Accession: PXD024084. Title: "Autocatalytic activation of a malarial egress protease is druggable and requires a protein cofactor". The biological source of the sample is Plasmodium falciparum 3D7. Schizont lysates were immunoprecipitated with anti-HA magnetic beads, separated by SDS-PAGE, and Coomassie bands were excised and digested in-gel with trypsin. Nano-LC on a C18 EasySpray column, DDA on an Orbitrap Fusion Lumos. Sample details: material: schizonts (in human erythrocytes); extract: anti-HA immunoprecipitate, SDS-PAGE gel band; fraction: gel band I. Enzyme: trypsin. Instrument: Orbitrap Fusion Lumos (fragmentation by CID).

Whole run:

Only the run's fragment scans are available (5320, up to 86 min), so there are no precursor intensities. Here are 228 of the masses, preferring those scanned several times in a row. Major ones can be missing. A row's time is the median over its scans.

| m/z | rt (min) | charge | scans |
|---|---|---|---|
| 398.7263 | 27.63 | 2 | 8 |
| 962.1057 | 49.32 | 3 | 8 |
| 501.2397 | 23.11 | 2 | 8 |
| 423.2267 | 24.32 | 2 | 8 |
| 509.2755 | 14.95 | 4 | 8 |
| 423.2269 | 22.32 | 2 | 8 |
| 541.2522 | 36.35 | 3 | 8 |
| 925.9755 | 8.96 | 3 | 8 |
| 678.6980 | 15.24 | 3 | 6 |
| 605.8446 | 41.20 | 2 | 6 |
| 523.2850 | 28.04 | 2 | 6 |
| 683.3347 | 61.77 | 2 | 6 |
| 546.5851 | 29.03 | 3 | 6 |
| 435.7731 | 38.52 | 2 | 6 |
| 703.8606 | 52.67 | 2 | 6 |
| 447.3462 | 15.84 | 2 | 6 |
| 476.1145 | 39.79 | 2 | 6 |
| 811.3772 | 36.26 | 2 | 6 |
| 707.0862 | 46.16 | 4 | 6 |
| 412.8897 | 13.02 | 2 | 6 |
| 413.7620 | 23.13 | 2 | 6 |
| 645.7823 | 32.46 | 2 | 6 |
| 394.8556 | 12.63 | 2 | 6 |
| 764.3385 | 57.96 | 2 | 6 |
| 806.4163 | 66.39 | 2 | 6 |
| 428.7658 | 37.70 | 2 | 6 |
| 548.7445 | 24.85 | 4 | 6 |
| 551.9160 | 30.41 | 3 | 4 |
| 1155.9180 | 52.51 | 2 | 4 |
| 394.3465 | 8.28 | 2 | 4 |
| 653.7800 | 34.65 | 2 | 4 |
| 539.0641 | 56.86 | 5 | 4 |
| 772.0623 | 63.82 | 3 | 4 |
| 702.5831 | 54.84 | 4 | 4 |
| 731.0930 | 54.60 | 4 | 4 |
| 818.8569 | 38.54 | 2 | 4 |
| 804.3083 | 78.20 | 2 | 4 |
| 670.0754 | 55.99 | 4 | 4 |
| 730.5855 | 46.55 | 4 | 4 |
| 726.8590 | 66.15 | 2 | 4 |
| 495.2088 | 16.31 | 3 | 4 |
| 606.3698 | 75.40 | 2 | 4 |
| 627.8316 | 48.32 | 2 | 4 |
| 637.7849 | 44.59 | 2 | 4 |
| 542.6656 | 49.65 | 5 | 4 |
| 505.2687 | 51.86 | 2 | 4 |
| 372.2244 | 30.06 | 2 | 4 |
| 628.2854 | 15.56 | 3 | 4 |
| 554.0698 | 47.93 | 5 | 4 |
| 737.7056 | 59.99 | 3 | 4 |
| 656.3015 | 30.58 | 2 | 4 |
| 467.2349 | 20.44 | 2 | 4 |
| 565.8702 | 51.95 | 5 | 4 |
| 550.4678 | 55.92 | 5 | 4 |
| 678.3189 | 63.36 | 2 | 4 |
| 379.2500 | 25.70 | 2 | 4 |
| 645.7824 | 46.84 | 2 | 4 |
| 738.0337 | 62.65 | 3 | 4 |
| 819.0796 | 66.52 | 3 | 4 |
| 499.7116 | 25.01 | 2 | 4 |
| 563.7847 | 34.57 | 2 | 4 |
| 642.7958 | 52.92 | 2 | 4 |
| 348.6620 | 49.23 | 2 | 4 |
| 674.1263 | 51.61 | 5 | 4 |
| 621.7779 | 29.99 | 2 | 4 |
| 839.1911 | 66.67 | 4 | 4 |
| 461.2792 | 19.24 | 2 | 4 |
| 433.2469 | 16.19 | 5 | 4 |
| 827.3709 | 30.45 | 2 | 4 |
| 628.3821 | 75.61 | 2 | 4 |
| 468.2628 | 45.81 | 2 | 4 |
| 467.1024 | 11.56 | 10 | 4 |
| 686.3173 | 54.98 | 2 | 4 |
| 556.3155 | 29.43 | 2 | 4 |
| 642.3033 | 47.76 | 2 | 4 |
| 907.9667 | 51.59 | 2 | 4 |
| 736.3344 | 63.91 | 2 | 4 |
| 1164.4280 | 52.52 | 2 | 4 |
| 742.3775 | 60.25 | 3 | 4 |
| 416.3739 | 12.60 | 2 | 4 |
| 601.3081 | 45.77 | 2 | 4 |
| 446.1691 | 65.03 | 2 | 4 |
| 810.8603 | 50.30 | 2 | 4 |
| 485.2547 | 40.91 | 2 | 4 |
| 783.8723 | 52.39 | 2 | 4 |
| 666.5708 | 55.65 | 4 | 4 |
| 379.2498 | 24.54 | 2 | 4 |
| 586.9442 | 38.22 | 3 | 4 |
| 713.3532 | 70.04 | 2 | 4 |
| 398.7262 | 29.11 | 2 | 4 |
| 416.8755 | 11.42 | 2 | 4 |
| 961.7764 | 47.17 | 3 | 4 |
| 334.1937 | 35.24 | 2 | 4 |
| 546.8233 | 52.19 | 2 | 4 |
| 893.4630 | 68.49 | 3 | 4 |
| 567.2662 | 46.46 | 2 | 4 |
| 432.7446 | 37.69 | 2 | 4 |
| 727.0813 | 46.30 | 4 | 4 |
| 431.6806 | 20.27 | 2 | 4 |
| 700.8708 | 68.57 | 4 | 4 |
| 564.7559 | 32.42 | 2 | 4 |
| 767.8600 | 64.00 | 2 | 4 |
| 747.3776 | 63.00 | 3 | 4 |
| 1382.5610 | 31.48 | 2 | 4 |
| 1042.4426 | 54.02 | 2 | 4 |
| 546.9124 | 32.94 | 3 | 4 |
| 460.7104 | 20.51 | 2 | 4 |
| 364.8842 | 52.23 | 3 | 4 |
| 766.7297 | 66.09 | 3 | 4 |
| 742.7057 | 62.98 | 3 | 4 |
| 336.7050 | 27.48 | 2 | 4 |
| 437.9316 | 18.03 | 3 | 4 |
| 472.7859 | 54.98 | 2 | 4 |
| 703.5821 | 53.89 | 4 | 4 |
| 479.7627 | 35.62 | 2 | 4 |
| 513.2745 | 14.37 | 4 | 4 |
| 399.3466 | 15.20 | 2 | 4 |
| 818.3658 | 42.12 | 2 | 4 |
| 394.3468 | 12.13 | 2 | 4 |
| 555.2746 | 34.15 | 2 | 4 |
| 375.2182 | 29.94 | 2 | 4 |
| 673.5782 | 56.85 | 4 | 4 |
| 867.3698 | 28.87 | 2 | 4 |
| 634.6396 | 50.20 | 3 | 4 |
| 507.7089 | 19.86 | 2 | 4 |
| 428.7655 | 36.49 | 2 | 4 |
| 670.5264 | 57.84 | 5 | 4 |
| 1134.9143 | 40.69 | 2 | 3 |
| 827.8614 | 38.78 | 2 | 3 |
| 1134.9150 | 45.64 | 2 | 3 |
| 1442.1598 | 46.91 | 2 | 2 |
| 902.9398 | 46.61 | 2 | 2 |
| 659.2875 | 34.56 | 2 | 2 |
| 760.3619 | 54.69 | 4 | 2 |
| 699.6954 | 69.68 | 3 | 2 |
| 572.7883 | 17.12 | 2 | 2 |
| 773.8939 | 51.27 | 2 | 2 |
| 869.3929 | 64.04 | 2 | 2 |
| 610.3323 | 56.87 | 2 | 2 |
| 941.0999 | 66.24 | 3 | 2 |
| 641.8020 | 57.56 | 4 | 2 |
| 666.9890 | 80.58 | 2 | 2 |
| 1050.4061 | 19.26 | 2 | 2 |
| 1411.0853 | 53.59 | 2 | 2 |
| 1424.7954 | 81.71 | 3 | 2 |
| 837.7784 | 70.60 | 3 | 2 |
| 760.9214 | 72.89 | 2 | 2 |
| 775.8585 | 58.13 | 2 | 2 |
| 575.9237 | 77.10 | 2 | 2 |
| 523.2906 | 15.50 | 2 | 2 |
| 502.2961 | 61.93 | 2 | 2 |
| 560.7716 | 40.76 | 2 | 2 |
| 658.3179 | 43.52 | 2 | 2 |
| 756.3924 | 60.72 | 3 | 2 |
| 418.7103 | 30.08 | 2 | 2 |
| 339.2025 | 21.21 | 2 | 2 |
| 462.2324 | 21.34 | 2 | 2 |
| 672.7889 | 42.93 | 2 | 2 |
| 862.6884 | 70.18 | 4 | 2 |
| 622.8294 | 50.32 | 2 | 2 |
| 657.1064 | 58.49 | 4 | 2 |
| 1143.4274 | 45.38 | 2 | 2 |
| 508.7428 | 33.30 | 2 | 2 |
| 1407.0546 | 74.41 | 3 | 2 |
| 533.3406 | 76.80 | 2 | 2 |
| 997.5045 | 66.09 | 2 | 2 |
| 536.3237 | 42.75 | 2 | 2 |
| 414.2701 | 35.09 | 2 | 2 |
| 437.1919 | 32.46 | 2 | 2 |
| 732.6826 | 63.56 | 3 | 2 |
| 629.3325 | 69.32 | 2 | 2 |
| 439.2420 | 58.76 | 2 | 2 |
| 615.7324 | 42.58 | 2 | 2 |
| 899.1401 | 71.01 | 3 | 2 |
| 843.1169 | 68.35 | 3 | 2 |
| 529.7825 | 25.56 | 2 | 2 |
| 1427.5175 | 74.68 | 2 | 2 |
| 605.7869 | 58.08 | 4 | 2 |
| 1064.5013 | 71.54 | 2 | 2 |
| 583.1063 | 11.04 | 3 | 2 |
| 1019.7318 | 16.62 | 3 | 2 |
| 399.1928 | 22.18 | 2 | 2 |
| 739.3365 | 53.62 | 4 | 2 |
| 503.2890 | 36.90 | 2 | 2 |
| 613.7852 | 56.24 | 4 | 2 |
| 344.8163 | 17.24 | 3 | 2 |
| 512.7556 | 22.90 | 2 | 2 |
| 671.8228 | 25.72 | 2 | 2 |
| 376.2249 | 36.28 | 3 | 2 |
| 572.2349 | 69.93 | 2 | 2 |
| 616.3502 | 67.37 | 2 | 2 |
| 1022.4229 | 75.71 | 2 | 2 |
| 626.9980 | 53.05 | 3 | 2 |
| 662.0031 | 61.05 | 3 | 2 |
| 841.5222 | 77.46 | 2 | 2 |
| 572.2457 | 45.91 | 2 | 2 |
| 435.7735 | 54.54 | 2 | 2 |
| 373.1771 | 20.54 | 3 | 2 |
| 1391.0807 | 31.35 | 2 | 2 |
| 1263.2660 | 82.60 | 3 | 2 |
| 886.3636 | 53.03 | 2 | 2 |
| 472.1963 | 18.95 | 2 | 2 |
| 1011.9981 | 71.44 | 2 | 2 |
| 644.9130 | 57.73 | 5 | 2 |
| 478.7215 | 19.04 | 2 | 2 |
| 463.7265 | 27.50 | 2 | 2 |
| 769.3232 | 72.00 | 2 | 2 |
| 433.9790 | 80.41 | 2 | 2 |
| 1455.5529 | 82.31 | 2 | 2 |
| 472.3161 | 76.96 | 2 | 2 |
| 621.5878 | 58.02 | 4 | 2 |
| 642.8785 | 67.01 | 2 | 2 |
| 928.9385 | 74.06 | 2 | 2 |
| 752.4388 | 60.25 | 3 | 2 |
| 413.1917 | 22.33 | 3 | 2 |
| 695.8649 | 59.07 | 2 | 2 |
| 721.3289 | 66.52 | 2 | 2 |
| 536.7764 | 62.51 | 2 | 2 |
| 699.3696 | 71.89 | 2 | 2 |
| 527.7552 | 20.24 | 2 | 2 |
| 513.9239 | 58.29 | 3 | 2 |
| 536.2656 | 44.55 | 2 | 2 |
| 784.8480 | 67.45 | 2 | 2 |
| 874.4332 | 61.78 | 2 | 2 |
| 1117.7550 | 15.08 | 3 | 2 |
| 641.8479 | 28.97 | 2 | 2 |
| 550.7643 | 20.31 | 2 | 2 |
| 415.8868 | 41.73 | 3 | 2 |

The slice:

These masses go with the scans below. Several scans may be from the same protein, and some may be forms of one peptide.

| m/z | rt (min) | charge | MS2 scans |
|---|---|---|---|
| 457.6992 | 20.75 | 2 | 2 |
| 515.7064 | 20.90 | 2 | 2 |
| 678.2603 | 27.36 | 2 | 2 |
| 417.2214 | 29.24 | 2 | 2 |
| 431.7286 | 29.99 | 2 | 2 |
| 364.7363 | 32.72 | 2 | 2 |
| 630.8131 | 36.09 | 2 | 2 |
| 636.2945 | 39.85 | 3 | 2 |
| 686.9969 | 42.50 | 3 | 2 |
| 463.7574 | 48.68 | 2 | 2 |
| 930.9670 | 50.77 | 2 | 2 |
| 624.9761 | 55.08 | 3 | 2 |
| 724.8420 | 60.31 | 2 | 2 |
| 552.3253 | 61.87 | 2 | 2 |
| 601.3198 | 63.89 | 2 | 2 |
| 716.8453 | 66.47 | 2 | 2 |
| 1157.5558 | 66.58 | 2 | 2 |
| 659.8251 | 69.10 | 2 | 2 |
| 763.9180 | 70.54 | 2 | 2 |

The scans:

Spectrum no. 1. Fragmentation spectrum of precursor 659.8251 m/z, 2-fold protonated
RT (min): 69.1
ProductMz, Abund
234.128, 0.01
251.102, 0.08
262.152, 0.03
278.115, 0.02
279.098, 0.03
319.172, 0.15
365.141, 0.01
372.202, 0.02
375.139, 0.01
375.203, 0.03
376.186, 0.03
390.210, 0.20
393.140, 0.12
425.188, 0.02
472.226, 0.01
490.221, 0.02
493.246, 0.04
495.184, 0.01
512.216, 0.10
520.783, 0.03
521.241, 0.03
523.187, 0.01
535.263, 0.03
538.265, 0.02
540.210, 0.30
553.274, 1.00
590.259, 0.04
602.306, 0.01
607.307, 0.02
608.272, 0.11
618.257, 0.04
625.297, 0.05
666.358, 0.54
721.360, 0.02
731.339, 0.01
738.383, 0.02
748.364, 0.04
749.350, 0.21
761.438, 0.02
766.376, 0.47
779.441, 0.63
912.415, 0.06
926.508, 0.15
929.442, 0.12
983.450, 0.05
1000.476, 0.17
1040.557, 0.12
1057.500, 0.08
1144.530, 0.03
ID: DYNFLIYAGSR (secure)
From: Rhoptry-associated protein 2 (PF3D7_0501600, Q8I484)
Labelled peaks: {"251.10": "a2", "262.15": "y2", "278.12": "internal-YN", "279.10": "b2", "319.17": "y3", "372.20": "y4-H2O", "375.20": "internal-NFL", "390.21": "y4", "393.14": "b3", "512.22": "a4", "520.78": "y9++", "523.19": "b4-NH3", "535.26": "y5-H2O", "538.27": "internal-YNFL", "540.21": "b4", "553.27": "y5", "602.31": "y10++", "666.36": "y6", "738.38": "a6", "748.36": "b6-H2O", "749.35": "b6-NH3", "761.44": "y7-H2O", "766.38": "b6", "779.44": "y7", "912.42": "b7-NH3", "926.51": "y8", "929.44": "b7", "983.45": "b8-NH3", "1000.48": "b8", "1040.56": "y9", "1057.50": "b9", "1144.53": "b10"}

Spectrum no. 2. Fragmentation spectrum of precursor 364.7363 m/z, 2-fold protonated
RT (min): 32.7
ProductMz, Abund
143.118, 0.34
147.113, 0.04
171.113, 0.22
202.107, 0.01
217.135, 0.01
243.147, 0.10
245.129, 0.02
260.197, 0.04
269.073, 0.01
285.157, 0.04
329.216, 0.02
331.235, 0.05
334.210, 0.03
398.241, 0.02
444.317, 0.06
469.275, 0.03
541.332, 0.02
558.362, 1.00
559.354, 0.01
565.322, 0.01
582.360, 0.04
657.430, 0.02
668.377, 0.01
ID: AVNLAIK (secure)
From: Subtilisin-like protease 1 (SUB1, Q8I0V0)
Labelled peaks: {"143.12": "a2", "147.11": "y1", "171.11": "b2", "260.20": "y2", "285.16": "b3", "329.22": "y6++", "331.24": "y3", "398.24": "b4", "444.32": "y4", "469.28": "b5", "541.33": "y5-NH3", "558.36": "y5", "582.36": "b6", "657.43": "y6"}

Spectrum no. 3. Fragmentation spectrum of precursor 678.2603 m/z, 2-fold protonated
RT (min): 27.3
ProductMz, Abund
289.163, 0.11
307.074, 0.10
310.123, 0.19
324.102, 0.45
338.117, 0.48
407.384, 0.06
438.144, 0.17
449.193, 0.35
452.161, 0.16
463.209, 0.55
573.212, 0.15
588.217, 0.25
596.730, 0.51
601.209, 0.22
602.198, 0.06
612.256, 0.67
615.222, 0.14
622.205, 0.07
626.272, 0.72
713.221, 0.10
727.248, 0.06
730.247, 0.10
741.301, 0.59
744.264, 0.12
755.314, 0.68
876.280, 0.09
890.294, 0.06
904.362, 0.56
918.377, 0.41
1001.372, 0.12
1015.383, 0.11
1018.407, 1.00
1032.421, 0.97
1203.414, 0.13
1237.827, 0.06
ID: YC[Carbamidomethyl]NYE[Methyl]YC[Carbamidomethyl]NR (probable)
From: Serine-repeat antigen protein 6 (SERA6, Q9TY96)
Labelled peaks: {"289.16": "y2", "324.10": "b2", "438.14": "b3", "449.19": "y3", "573.21": "a4", "588.22": "y8-NH3++", "596.73": "y8++", "601.21": "b4", "612.26": "y4", "744.26": "b5", "755.31": "y5", "918.38": "y6", "1032.42": "y7"}

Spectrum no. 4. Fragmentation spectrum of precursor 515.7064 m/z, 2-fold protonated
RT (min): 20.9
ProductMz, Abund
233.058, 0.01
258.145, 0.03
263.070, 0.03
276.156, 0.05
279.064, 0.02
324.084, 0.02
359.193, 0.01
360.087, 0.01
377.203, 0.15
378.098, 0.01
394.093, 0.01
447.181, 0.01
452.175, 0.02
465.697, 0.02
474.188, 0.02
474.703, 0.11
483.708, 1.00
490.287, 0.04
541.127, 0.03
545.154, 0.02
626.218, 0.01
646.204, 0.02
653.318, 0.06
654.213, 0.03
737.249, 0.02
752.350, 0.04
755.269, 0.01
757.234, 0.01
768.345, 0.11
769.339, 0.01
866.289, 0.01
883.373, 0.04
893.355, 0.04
ID: M[Oxidation]DDFTEEK (secure)
From: Protein kinase, putative (PF3D7_0203100, O96134)
Labelled peaks: {"258.15": "y2-H2O", "263.07": "b2", "276.16": "y2", "360.09": "b3-H2O", "378.10": "b3", "483.71": "precursor-CH4SO++", "626.22": "b5", "653.32": "y5", "737.25": "b6-H2O", "755.27": "b6", "768.35": "y6", "866.29": "b7-H2O", "883.37": "y7"}

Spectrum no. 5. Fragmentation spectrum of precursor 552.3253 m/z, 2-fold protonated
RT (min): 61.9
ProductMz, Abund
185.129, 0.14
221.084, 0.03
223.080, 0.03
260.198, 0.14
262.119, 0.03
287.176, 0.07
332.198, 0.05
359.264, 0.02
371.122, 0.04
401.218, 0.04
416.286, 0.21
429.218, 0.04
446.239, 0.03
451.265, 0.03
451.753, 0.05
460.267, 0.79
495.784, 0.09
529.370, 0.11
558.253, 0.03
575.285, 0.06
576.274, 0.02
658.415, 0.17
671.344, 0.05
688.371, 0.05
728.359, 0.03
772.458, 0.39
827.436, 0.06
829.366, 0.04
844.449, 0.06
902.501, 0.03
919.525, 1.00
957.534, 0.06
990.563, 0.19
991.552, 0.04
ID: IAFNEIGVLK (secure)
From: GTPase-activating protein, putative (PF3D7_1114200, Q8IIL9)
Labelled peaks: {"185.13": "b2", "260.20": "y2", "262.12": "internal-FN", "332.20": "b3", "359.26": "y3", "416.29": "y4", "429.22": "b4-NH3", "446.24": "b4", "451.27": "y8-H2O++", "451.75": "y8-NH3++", "460.27": "y8++", "495.78": "y9++", "529.37": "y5", "558.25": "b5-NH3", "575.29": "b5", "658.42": "y6", "671.34": "b6-NH3", "688.37": "b6", "728.36": "b7-NH3", "772.46": "y7", "827.44": "b8-NH3", "844.45": "b8", "902.50": "y8-NH3", "919.53": "y8", "957.53": "b9", "990.56": "y9"}

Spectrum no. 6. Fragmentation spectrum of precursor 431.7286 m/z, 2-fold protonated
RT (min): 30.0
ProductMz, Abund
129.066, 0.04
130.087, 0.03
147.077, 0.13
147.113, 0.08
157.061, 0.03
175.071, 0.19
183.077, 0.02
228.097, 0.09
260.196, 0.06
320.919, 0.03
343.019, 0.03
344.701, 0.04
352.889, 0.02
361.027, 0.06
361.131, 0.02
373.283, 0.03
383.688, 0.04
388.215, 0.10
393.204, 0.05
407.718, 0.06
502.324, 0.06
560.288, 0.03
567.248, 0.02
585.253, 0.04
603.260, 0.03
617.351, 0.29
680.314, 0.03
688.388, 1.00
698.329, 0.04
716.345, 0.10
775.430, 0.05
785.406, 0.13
ID: SSADELIK (secure)
From: Rhoptry-associated protein 2 (PF3D7_0501600, Q8I484)
Labelled peaks: {"130.09": "y1-NH3", "147.08": "a2", "147.11": "y1", "157.06": "b2-H2O", "175.07": "b2", "228.10": "b3-H2O", "260.20": "y2", "344.70": "y6++", "361.13": "b4", "373.28": "y3", "388.22": "y7++", "502.32": "y4", "585.25": "b6-H2O", "603.26": "b6", "617.35": "y5", "688.39": "y6", "698.33": "b7-H2O", "716.35": "b7", "775.43": "y7"}

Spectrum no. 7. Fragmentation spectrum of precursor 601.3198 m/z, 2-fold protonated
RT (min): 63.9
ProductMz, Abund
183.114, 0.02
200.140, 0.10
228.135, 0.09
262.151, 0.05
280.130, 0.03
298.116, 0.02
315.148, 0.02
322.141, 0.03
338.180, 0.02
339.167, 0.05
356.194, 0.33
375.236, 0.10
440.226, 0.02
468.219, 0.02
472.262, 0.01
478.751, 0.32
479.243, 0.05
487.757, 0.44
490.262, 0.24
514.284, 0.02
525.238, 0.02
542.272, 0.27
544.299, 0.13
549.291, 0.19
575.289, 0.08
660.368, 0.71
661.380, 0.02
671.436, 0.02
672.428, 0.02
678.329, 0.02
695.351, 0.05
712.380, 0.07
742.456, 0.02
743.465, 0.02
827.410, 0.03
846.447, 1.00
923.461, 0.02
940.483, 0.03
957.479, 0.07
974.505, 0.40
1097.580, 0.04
ID: NLQWGLDLSR (secure)
From: Subtilisin-like protease 1 (SUB1, Q8I0V0)
Labelled peaks: {"200.14": "a2", "228.14": "b2", "262.15": "y2", "315.15": "internal-QW", "338.18": "b3-H2O", "339.17": "b3-NH3", "356.19": "b3", "375.24": "y3", "478.75": "y8-H2O++", "479.24": "y8-NH3++", "487.76": "y8++", "490.26": "y4", "542.27": "b4", "544.30": "y9++", "660.37": "y6", "695.35": "b6-NH3", "712.38": "b6", "827.41": "b7", "846.45": "y7", "923.46": "b8-NH3", "940.48": "b8", "957.48": "y8-NH3", "974.51": "y8"}

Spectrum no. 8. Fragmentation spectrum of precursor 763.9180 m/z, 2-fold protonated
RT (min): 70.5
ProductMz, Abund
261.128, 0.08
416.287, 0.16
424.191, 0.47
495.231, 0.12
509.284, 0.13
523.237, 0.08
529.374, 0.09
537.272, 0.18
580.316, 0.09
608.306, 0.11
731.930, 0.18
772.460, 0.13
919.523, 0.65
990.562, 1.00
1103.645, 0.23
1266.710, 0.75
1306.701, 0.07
Compared with scan 5, this peptide measures about 423.19 Da heavier. The peaks in common include that scan's y4, y5, y7, y8 and y9. Shifted by that mass: that scan's b2 to 608.31 (b5 here).
ID: LM[Oxidation]YIAFNEIGVLK (secure)
From: GTPase-activating protein, putative (PF3D7_1114200, Q8IIL9)
Labelled peaks: {"261.13": "b2", "416.29": "y4", "424.19": "b3", "495.23": "internal-M[Oxidation]YIA", "529.37": "y5", "537.27": "b4", "580.32": "a5", "608.31": "b5", "772.46": "y7", "919.52": "y8", "990.56": "y9", "1103.65": "y10", "1266.71": "y11"}

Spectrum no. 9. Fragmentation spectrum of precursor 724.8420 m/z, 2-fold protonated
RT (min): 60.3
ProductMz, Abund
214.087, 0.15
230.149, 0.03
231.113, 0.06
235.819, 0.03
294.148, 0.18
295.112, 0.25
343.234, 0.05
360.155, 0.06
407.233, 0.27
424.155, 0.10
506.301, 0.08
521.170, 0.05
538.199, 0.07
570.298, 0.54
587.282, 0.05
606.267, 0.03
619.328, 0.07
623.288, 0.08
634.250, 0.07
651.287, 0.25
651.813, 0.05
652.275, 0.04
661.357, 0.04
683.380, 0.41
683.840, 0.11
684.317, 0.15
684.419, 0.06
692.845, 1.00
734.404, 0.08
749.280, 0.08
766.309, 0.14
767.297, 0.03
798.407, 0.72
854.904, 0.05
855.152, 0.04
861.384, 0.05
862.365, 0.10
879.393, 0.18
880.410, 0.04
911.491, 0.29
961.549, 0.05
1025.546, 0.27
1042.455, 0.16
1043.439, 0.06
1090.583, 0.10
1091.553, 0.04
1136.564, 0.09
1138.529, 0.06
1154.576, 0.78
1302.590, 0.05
ID: FM[Oxidation]ENLDLYIM[Oxidation]K (secure)
From: Rhoptry-associated protein 2 (PF3D7_0501600, Q8I484)
Labelled peaks: {"230.15": "y2-CH4SO", "231.11": "b2-CH4SO", "294.15": "y2", "295.11": "b2", "343.23": "y3-CH4SO", "360.16": "b3-CH4SO", "407.23": "y3", "424.16": "b3", "506.30": "y4-CH4SO", "521.17": "b4-NH3", "538.20": "b4", "570.30": "y4", "587.28": "b5-CH4SO", "623.29": "a5", "634.25": "b5-NH3", "651.29": "b5", "683.38": "y5", "692.85": "precursor-CH4SO++", "749.28": "b6-NH3", "766.31": "b6", "798.41": "y6", "861.38": "b7-H2O", "862.37": "b7-NH3", "879.39": "b7", "911.49": "y7", "1025.55": "y8", "1042.46": "b8", "1090.58": "y9-CH4SO", "1136.56": "y9-H2O", "1154.58": "y9", "1302.59": "b10"}

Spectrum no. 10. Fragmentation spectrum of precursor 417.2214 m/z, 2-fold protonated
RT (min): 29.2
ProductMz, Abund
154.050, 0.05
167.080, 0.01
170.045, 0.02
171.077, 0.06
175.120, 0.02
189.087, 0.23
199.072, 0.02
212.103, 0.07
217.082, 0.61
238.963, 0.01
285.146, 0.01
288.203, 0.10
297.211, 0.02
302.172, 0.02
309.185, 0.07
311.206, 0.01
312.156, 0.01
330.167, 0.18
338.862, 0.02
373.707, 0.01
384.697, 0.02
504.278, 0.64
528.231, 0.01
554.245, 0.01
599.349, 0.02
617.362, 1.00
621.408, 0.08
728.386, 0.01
ID: SEITDLR (favoured); SEISELR (outside chance)
The fragments do not clearly separate these candidates.
Labelled peaks for the leading candidate: {"175.12": "y1", "189.09": "a2", "199.07": "b2-H2O", "217.08": "b2", "288.20": "y2", "302.17": "a3", "309.19": "y5++", "312.16": "b3-H2O", "330.17": "b3", "373.71": "y6++", "504.28": "y4", "528.23": "b5-H2O", "599.35": "y5-H2O", "617.36": "y5"}

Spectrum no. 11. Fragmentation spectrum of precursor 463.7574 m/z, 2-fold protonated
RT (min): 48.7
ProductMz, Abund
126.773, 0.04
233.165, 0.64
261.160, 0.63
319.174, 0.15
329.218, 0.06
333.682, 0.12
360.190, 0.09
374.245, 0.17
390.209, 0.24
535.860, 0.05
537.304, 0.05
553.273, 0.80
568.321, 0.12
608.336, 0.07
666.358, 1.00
Compared with scan 1, the neutral mass is about 392.14 Da lighter. Recurring here: that scan's y3, y4, y5 and y6. Shifted by that mass: that scan's b6 to 374.25 (b3 here), b7 to 537.30 (b4 here).
ID: FLIYAGSR (secure)
From: Rhoptry-associated protein 2 (PF3D7_0501600, Q8I484)
Labelled peaks: {"233.17": "a2", "261.16": "b2", "319.17": "y3", "333.68": "y6++", "374.25": "b3", "390.21": "y4", "537.30": "b4", "553.27": "y5", "666.36": "y6"}

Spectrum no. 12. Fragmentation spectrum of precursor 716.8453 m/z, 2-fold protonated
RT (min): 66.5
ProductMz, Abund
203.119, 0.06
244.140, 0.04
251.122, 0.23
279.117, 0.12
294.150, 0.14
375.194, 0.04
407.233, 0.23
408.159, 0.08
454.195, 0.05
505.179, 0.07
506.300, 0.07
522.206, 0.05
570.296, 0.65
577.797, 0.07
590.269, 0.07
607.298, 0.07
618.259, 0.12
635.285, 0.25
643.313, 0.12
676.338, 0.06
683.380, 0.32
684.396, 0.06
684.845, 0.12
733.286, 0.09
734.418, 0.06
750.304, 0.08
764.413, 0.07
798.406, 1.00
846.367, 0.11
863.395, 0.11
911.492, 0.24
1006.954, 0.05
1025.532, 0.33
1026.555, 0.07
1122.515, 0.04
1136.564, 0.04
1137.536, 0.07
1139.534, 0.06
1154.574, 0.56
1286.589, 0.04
Relative to scan 9, this peptide measures about 15.99 Da lighter. The peaks in common include that scan's y2, y3, y4, y5, y6, y7, y8 and y9. Shifted by that mass: scan 9's b2 to 279.12, b3 to 408.16, b4 to 522.21, b5 to 635.29, b6 to 750.30.
ID: FMENLDLYIM[Oxidation]K (secure)
From: Rhoptry-associated protein 2 (PF3D7_0501600, Q8I484)
Labelled peaks: {"251.12": "a2", "279.12": "b2", "294.15": "y2", "407.23": "y3", "408.16": "b3", "505.18": "b4-NH3", "506.30": "y4-CH4SO", "522.21": "b4", "570.30": "y4", "577.80": "y9++", "618.26": "b5-NH3", "635.29": "b5", "643.31": "y10++", "683.38": "y5", "684.85": "precursor-CH4SO++", "733.29": "b6-NH3", "750.30": "b6", "798.41": "y6", "846.37": "b7-NH3", "863.40": "b7", "911.49": "y7", "1025.53": "y8", "1122.52": "b9-NH3", "1136.56": "y9-H2O", "1137.54": "y9-NH3", "1139.53": "b9", "1154.57": "y9", "1286.59": "b10"}

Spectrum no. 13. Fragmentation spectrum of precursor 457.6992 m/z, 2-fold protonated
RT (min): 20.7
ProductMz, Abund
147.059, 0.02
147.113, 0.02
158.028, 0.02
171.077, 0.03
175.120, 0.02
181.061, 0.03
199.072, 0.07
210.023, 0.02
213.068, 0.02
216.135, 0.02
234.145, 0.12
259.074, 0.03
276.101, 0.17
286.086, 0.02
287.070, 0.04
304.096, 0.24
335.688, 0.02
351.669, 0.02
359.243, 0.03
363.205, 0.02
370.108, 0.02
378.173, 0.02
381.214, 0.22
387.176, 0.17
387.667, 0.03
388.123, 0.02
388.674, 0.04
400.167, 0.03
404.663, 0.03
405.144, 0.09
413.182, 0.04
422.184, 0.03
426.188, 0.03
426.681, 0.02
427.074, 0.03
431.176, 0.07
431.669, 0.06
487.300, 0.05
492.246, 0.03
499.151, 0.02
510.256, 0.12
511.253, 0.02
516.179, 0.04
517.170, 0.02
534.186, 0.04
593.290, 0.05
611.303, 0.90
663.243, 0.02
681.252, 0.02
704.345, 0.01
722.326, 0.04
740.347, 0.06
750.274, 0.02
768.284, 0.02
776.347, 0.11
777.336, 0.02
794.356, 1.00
ID: C[Propionamide]ETEFSK (probable)
From: Rhoptry-associated protein 2 (PF3D7_0501600, Q8I484)
Labelled peaks: {"147.06": "a1", "147.11": "y1", "216.14": "y2-H2O", "234.15": "y2", "276.10": "a2", "286.09": "b2-H2O", "304.10": "b2", "363.21": "y3-H2O", "381.21": "y3", "405.14": "b3", "492.25": "y4-H2O", "510.26": "y4", "516.18": "b4-H2O", "534.19": "b4", "593.29": "y5-H2O", "611.30": "y5", "663.24": "b5-H2O", "681.25": "b5", "740.35": "y6", "750.27": "b6-H2O", "768.28": "b6"}

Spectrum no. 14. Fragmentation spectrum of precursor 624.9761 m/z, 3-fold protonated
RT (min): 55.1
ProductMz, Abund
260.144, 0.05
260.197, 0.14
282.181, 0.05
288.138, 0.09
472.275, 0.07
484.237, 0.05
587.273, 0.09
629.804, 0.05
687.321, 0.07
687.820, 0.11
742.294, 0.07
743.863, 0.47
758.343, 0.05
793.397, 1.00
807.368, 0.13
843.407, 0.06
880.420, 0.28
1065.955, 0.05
ID: IC[Propionamide]VIDSGIDYNHPDLK (uncertain)
From: Subtilisin-like protease 1 (SUB1, Q8I0V0), if the peptide is right
Labelled peaks: {"260.14": "a2", "260.20": "y2", "288.14": "b2", "472.28": "y4", "629.80": "y11++", "687.32": "y12++", "743.86": "y13++", "793.40": "y14++", "807.37": "b14++", "880.42": "y15++"}

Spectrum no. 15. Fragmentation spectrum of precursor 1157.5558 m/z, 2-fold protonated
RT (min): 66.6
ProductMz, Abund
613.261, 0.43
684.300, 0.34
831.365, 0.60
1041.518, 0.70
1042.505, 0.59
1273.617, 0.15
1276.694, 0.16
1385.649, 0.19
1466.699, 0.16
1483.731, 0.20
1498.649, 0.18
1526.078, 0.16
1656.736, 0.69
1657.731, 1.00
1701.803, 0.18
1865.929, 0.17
ID: SSSLALVGTNNNDPIFAYC[Carbamidomethyl]E[Methyl]K (outside chance)
From: Rhoptry-associated protein 2 (PF3D7_0501600, Q8I484), if the peptide is right
Labelled peaks: {"613.26": "y4", "684.30": "y5", "831.37": "y6", "1041.52": "y8", "1273.62": "b13", "1466.70": "b15-NH3", "1483.73": "b15", "1498.65": "y12", "1656.74": "y14", "1657.73": "y14 isotope"}

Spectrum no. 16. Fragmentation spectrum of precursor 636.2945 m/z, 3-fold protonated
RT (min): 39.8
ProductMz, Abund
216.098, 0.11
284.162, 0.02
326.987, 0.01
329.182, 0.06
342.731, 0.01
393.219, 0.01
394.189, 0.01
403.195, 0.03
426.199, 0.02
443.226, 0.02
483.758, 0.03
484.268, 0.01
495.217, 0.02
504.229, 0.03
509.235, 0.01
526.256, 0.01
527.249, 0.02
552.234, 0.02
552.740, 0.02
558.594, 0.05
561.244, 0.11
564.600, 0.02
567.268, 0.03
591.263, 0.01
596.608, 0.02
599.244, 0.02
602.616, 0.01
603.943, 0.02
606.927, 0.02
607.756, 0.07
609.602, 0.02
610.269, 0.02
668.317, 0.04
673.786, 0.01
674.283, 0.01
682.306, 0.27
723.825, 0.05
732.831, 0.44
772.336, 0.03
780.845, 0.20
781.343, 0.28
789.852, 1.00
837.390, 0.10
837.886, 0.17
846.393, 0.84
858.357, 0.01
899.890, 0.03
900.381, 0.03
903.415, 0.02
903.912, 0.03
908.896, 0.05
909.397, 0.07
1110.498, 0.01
ID: TNINTLENSDHTC[Propionamide]FAR (favoured)
From: Rhoptry-associated protein 2 (PF3D7_0501600, Q8I484), if the peptide is right
Labelled peaks: {"216.10": "b2", "329.18": "b3", "394.19": "y6-H2O++", "403.20": "y6++", "426.20": "b4-NH3", "443.23": "b4", "495.22": "y8-H2O++", "526.26": "b5-H2O", "527.25": "b5-NH3", "552.23": "y9-H2O++", "552.74": "y9-H2O++ isotope", "561.24": "y9++", "564.60": "y14+++", "567.27": "y4", "602.62": "y15+++", "668.32": "y5", "682.31": "y11++", "723.83": "y12-H2O++", "732.83": "y12++", "780.85": "y13-H2O++", "781.34": "y13-NH3++", "789.85": "y13++", "837.39": "y14-H2O++", "837.89": "y14-NH3++", "846.39": "y14++", "903.42": "y15++", "903.91": "y15++ isotope"}

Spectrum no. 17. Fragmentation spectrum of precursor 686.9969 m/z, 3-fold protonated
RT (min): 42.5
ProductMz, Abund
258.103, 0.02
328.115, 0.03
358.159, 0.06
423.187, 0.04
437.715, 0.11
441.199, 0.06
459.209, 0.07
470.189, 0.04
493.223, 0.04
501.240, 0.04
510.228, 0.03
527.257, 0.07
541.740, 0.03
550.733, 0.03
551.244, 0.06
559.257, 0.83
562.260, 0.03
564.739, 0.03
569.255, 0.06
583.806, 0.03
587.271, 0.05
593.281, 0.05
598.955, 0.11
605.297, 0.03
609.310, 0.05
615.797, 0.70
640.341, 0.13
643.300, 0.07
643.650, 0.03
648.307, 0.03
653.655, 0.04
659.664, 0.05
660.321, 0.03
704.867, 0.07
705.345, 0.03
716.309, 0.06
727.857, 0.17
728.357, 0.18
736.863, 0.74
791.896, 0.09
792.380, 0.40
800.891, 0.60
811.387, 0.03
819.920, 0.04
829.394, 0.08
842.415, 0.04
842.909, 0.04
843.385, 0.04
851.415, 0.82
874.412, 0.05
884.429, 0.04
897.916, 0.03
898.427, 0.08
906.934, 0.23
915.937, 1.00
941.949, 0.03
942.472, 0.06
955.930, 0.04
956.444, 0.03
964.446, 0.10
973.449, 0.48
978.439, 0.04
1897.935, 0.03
ID: LDETQELINEHQVM[Oxidation]STR (secure)
From: Subtilisin-like protease 1 (SUB1, Q8I0V0)
Labelled peaks: {"358.16": "b3", "437.72": "y7++", "441.20": "b4-H2O", "459.21": "b4", "510.23": "y4", "527.26": "y9-CH4SO++", "559.26": "y9++", "569.26": "b5-H2O", "587.27": "b5", "609.31": "y5", "615.80": "y10++", "704.87": "y12-CH4SO++", "716.31": "b6", "727.86": "y12-H2O++", "728.36": "y12-NH3++", "736.86": "y12++", "791.90": "y13-H2O++", "792.38": "y13-NH3++", "800.89": "y13++", "811.39": "b7-H2O", "829.39": "b7", "842.42": "y14-H2O++", "842.91": "y14-NH3++", "851.42": "y14++", "874.41": "y7", "906.93": "y15-H2O++", "915.94": "y15++", "942.47": "b8", "964.45": "y16-H2O++", "973.45": "y16++"}

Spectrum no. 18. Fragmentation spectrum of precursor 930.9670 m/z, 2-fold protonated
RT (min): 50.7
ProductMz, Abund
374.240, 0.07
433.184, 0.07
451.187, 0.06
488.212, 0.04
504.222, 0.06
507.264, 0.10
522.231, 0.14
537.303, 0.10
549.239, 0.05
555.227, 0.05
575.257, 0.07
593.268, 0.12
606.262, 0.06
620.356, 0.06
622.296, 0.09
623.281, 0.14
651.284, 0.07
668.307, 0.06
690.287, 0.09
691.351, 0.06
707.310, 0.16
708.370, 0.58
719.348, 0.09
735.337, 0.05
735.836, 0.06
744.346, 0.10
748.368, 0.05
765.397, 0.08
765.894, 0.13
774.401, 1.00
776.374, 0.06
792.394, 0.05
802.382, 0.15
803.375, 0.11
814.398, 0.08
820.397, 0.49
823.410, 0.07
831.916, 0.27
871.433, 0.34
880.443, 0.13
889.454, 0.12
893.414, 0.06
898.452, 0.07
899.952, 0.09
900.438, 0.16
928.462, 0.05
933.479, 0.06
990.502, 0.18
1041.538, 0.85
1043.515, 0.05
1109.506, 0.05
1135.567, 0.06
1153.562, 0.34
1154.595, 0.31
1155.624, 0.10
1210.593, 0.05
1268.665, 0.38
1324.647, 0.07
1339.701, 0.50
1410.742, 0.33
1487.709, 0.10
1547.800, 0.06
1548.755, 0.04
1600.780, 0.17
ID: TPDHAANIIGYGNYINK (secure)
From: Serine-repeat antigen protein 6 (SERA6, Q9TY96)
Labelled peaks: {"374.24": "y3", "433.18": "b4-H2O", "504.22": "b5-H2O", "522.23": "b5", "537.30": "y4", "575.26": "b6-H2O", "593.27": "b6", "606.26": "internal-PDHAAN", "690.29": "b7-NH3", "707.31": "b7", "708.37": "y6", "735.84": "b14-NH3++", "744.35": "b14++", "765.89": "y14-NH3++", "774.40": "y14++", "802.38": "b8-H2O", "803.38": "b8-NH3", "820.40": "b8", "823.41": "y15-NH3++", "831.92": "y15++", "871.43": "y7", "880.44": "y16++", "928.46": "y8", "933.48": "b9", "990.50": "b10", "1041.54": "y9", "1153.56": "b11", "1210.59": "b12", "1268.67": "y11", "1339.70": "y12", "1410.74": "y13", "1547.80": "y14", "1600.78": "b15"}

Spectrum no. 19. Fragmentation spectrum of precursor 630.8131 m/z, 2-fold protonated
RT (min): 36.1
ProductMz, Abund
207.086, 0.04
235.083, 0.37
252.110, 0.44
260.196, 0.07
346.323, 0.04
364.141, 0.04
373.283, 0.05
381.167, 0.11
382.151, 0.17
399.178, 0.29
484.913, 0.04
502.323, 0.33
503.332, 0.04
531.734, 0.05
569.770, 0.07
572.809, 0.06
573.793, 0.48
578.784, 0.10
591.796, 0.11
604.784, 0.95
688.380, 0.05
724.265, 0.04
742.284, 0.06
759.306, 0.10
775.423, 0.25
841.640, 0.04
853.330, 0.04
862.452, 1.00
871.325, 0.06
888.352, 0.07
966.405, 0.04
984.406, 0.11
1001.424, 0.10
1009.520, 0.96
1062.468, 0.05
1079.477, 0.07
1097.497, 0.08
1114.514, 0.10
Compared with scan 6, this peptide measures about 398.17 Da heavier. The peaks in common include that scan's y2, y3, y4, y6 and y7. Moved by the same mass: that scan's b4 to 759.31 (b7 here), b6 to 1001.42 (b9 here), b7 to 1114.51 (b10 here).
ID: NHFSSADELIK (secure)
From: Rhoptry-associated protein 2 (PF3D7_0501600, Q8I484)
Labelled peaks: {"235.08": "b2-NH3", "252.11": "b2", "260.20": "y2", "373.28": "y3", "381.17": "b3-H2O", "382.15": "b3-NH3", "399.18": "b3", "502.32": "y4", "573.79": "y10++", "688.38": "y6", "742.28": "b7-NH3", "759.31": "b7", "775.42": "y7", "862.45": "y8", "871.33": "b8-NH3", "888.35": "b8", "984.41": "b9-NH3", "1001.42": "b9", "1009.52": "y9", "1097.50": "b10-NH3", "1114.51": "b10"}

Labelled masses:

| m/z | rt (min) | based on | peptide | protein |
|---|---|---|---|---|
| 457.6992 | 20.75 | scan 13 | C[Propionamide]ETEFSK | Rhoptry-associated protein 2 (Q8I484) |
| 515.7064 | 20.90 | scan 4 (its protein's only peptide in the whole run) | M[Oxidation]DDFTEEK | Protein kinase, putative (O96134) (rests on one peptide) |
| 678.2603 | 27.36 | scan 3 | YC[Carbamidomethyl]NYE[Methyl]YC[Carbamidomethyl]NR | SERA6 |
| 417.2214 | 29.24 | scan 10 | SEITDLR (uncertain) | - |
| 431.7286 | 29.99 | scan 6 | SSADELIK | Rhoptry-associated protein 2 (Q8I484) |
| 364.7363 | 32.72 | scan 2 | AVNLAIK | SUB1 |
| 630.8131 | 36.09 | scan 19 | NHFSSADELIK | Rhoptry-associated protein 2 (Q8I484) |
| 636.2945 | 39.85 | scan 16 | TNINTLENSDHTC[Propionamide]FAR (uncertain) | Rhoptry-associated protein 2 (Q8I484), if the peptide is right |
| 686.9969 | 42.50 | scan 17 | LDETQELINEHQVM[Oxidation]STR | SUB1 |
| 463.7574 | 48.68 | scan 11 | FLIYAGSR | Rhoptry-associated protein 2 (Q8I484) |
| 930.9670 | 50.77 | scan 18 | TPDHAANIIGYGNYINK | SERA6 |
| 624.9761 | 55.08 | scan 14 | IC[Propionamide]VIDSGIDYNHPDLK (only a guess) | SUB1, if the peptide is right |
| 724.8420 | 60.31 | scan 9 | FM[Oxidation]ENLDLYIM[Oxidation]K | Rhoptry-associated protein 2 (Q8I484) |
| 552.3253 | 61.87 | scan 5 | IAFNEIGVLK | GTPase-activating protein, putative (Q8IIL9) |
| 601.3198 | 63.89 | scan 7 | NLQWGLDLSR | SUB1 |
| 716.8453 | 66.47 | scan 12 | FMENLDLYIM[Oxidation]K | Rhoptry-associated protein 2 (Q8I484) |
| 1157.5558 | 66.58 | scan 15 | SSSLALVGTNNNDPIFAYC[Carbamidomethyl]E[Methyl]K (only a guess) | Rhoptry-associated protein 2 (Q8I484), if the peptide is right |
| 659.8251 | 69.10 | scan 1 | DYNFLIYAGSR | Rhoptry-associated protein 2 (Q8I484) |
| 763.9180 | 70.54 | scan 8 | LM[Oxidation]YIAFNEIGVLK | GTPase-activating protein, putative (Q8IIL9) |

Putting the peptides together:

- Scans 1, 6, 9, 11, 12, 13 and 19: 6 peptides of Rhoptry-associated protein 2 (PF3D7_0501600, Q8I484). These scans cover residues 24-30, 61-71, 142-152 and 218-228 of its 398 residues. Scans 15 and 16 may belong here too.
- Scans 2, 7 and 17: 3 peptides of Subtilisin-like protease 1 (SUB1, Q8I0V0). These scans cover residues 341-367 and 660-666 of its 688 residues. Scan 14 may belong here too.
- Scans 3 and 18: 2 peptides of Serine-repeat antigen protein 6 (SERA6, Q9TY96). These scans cover residues 614-622 and 807-823 of its 1031 residues.
- Scans 5 and 8: 2 peptides of GTPase-activating protein, putative (PF3D7_1114200, Q8IIL9). These scans cover residues 341-353 of its 373 residues.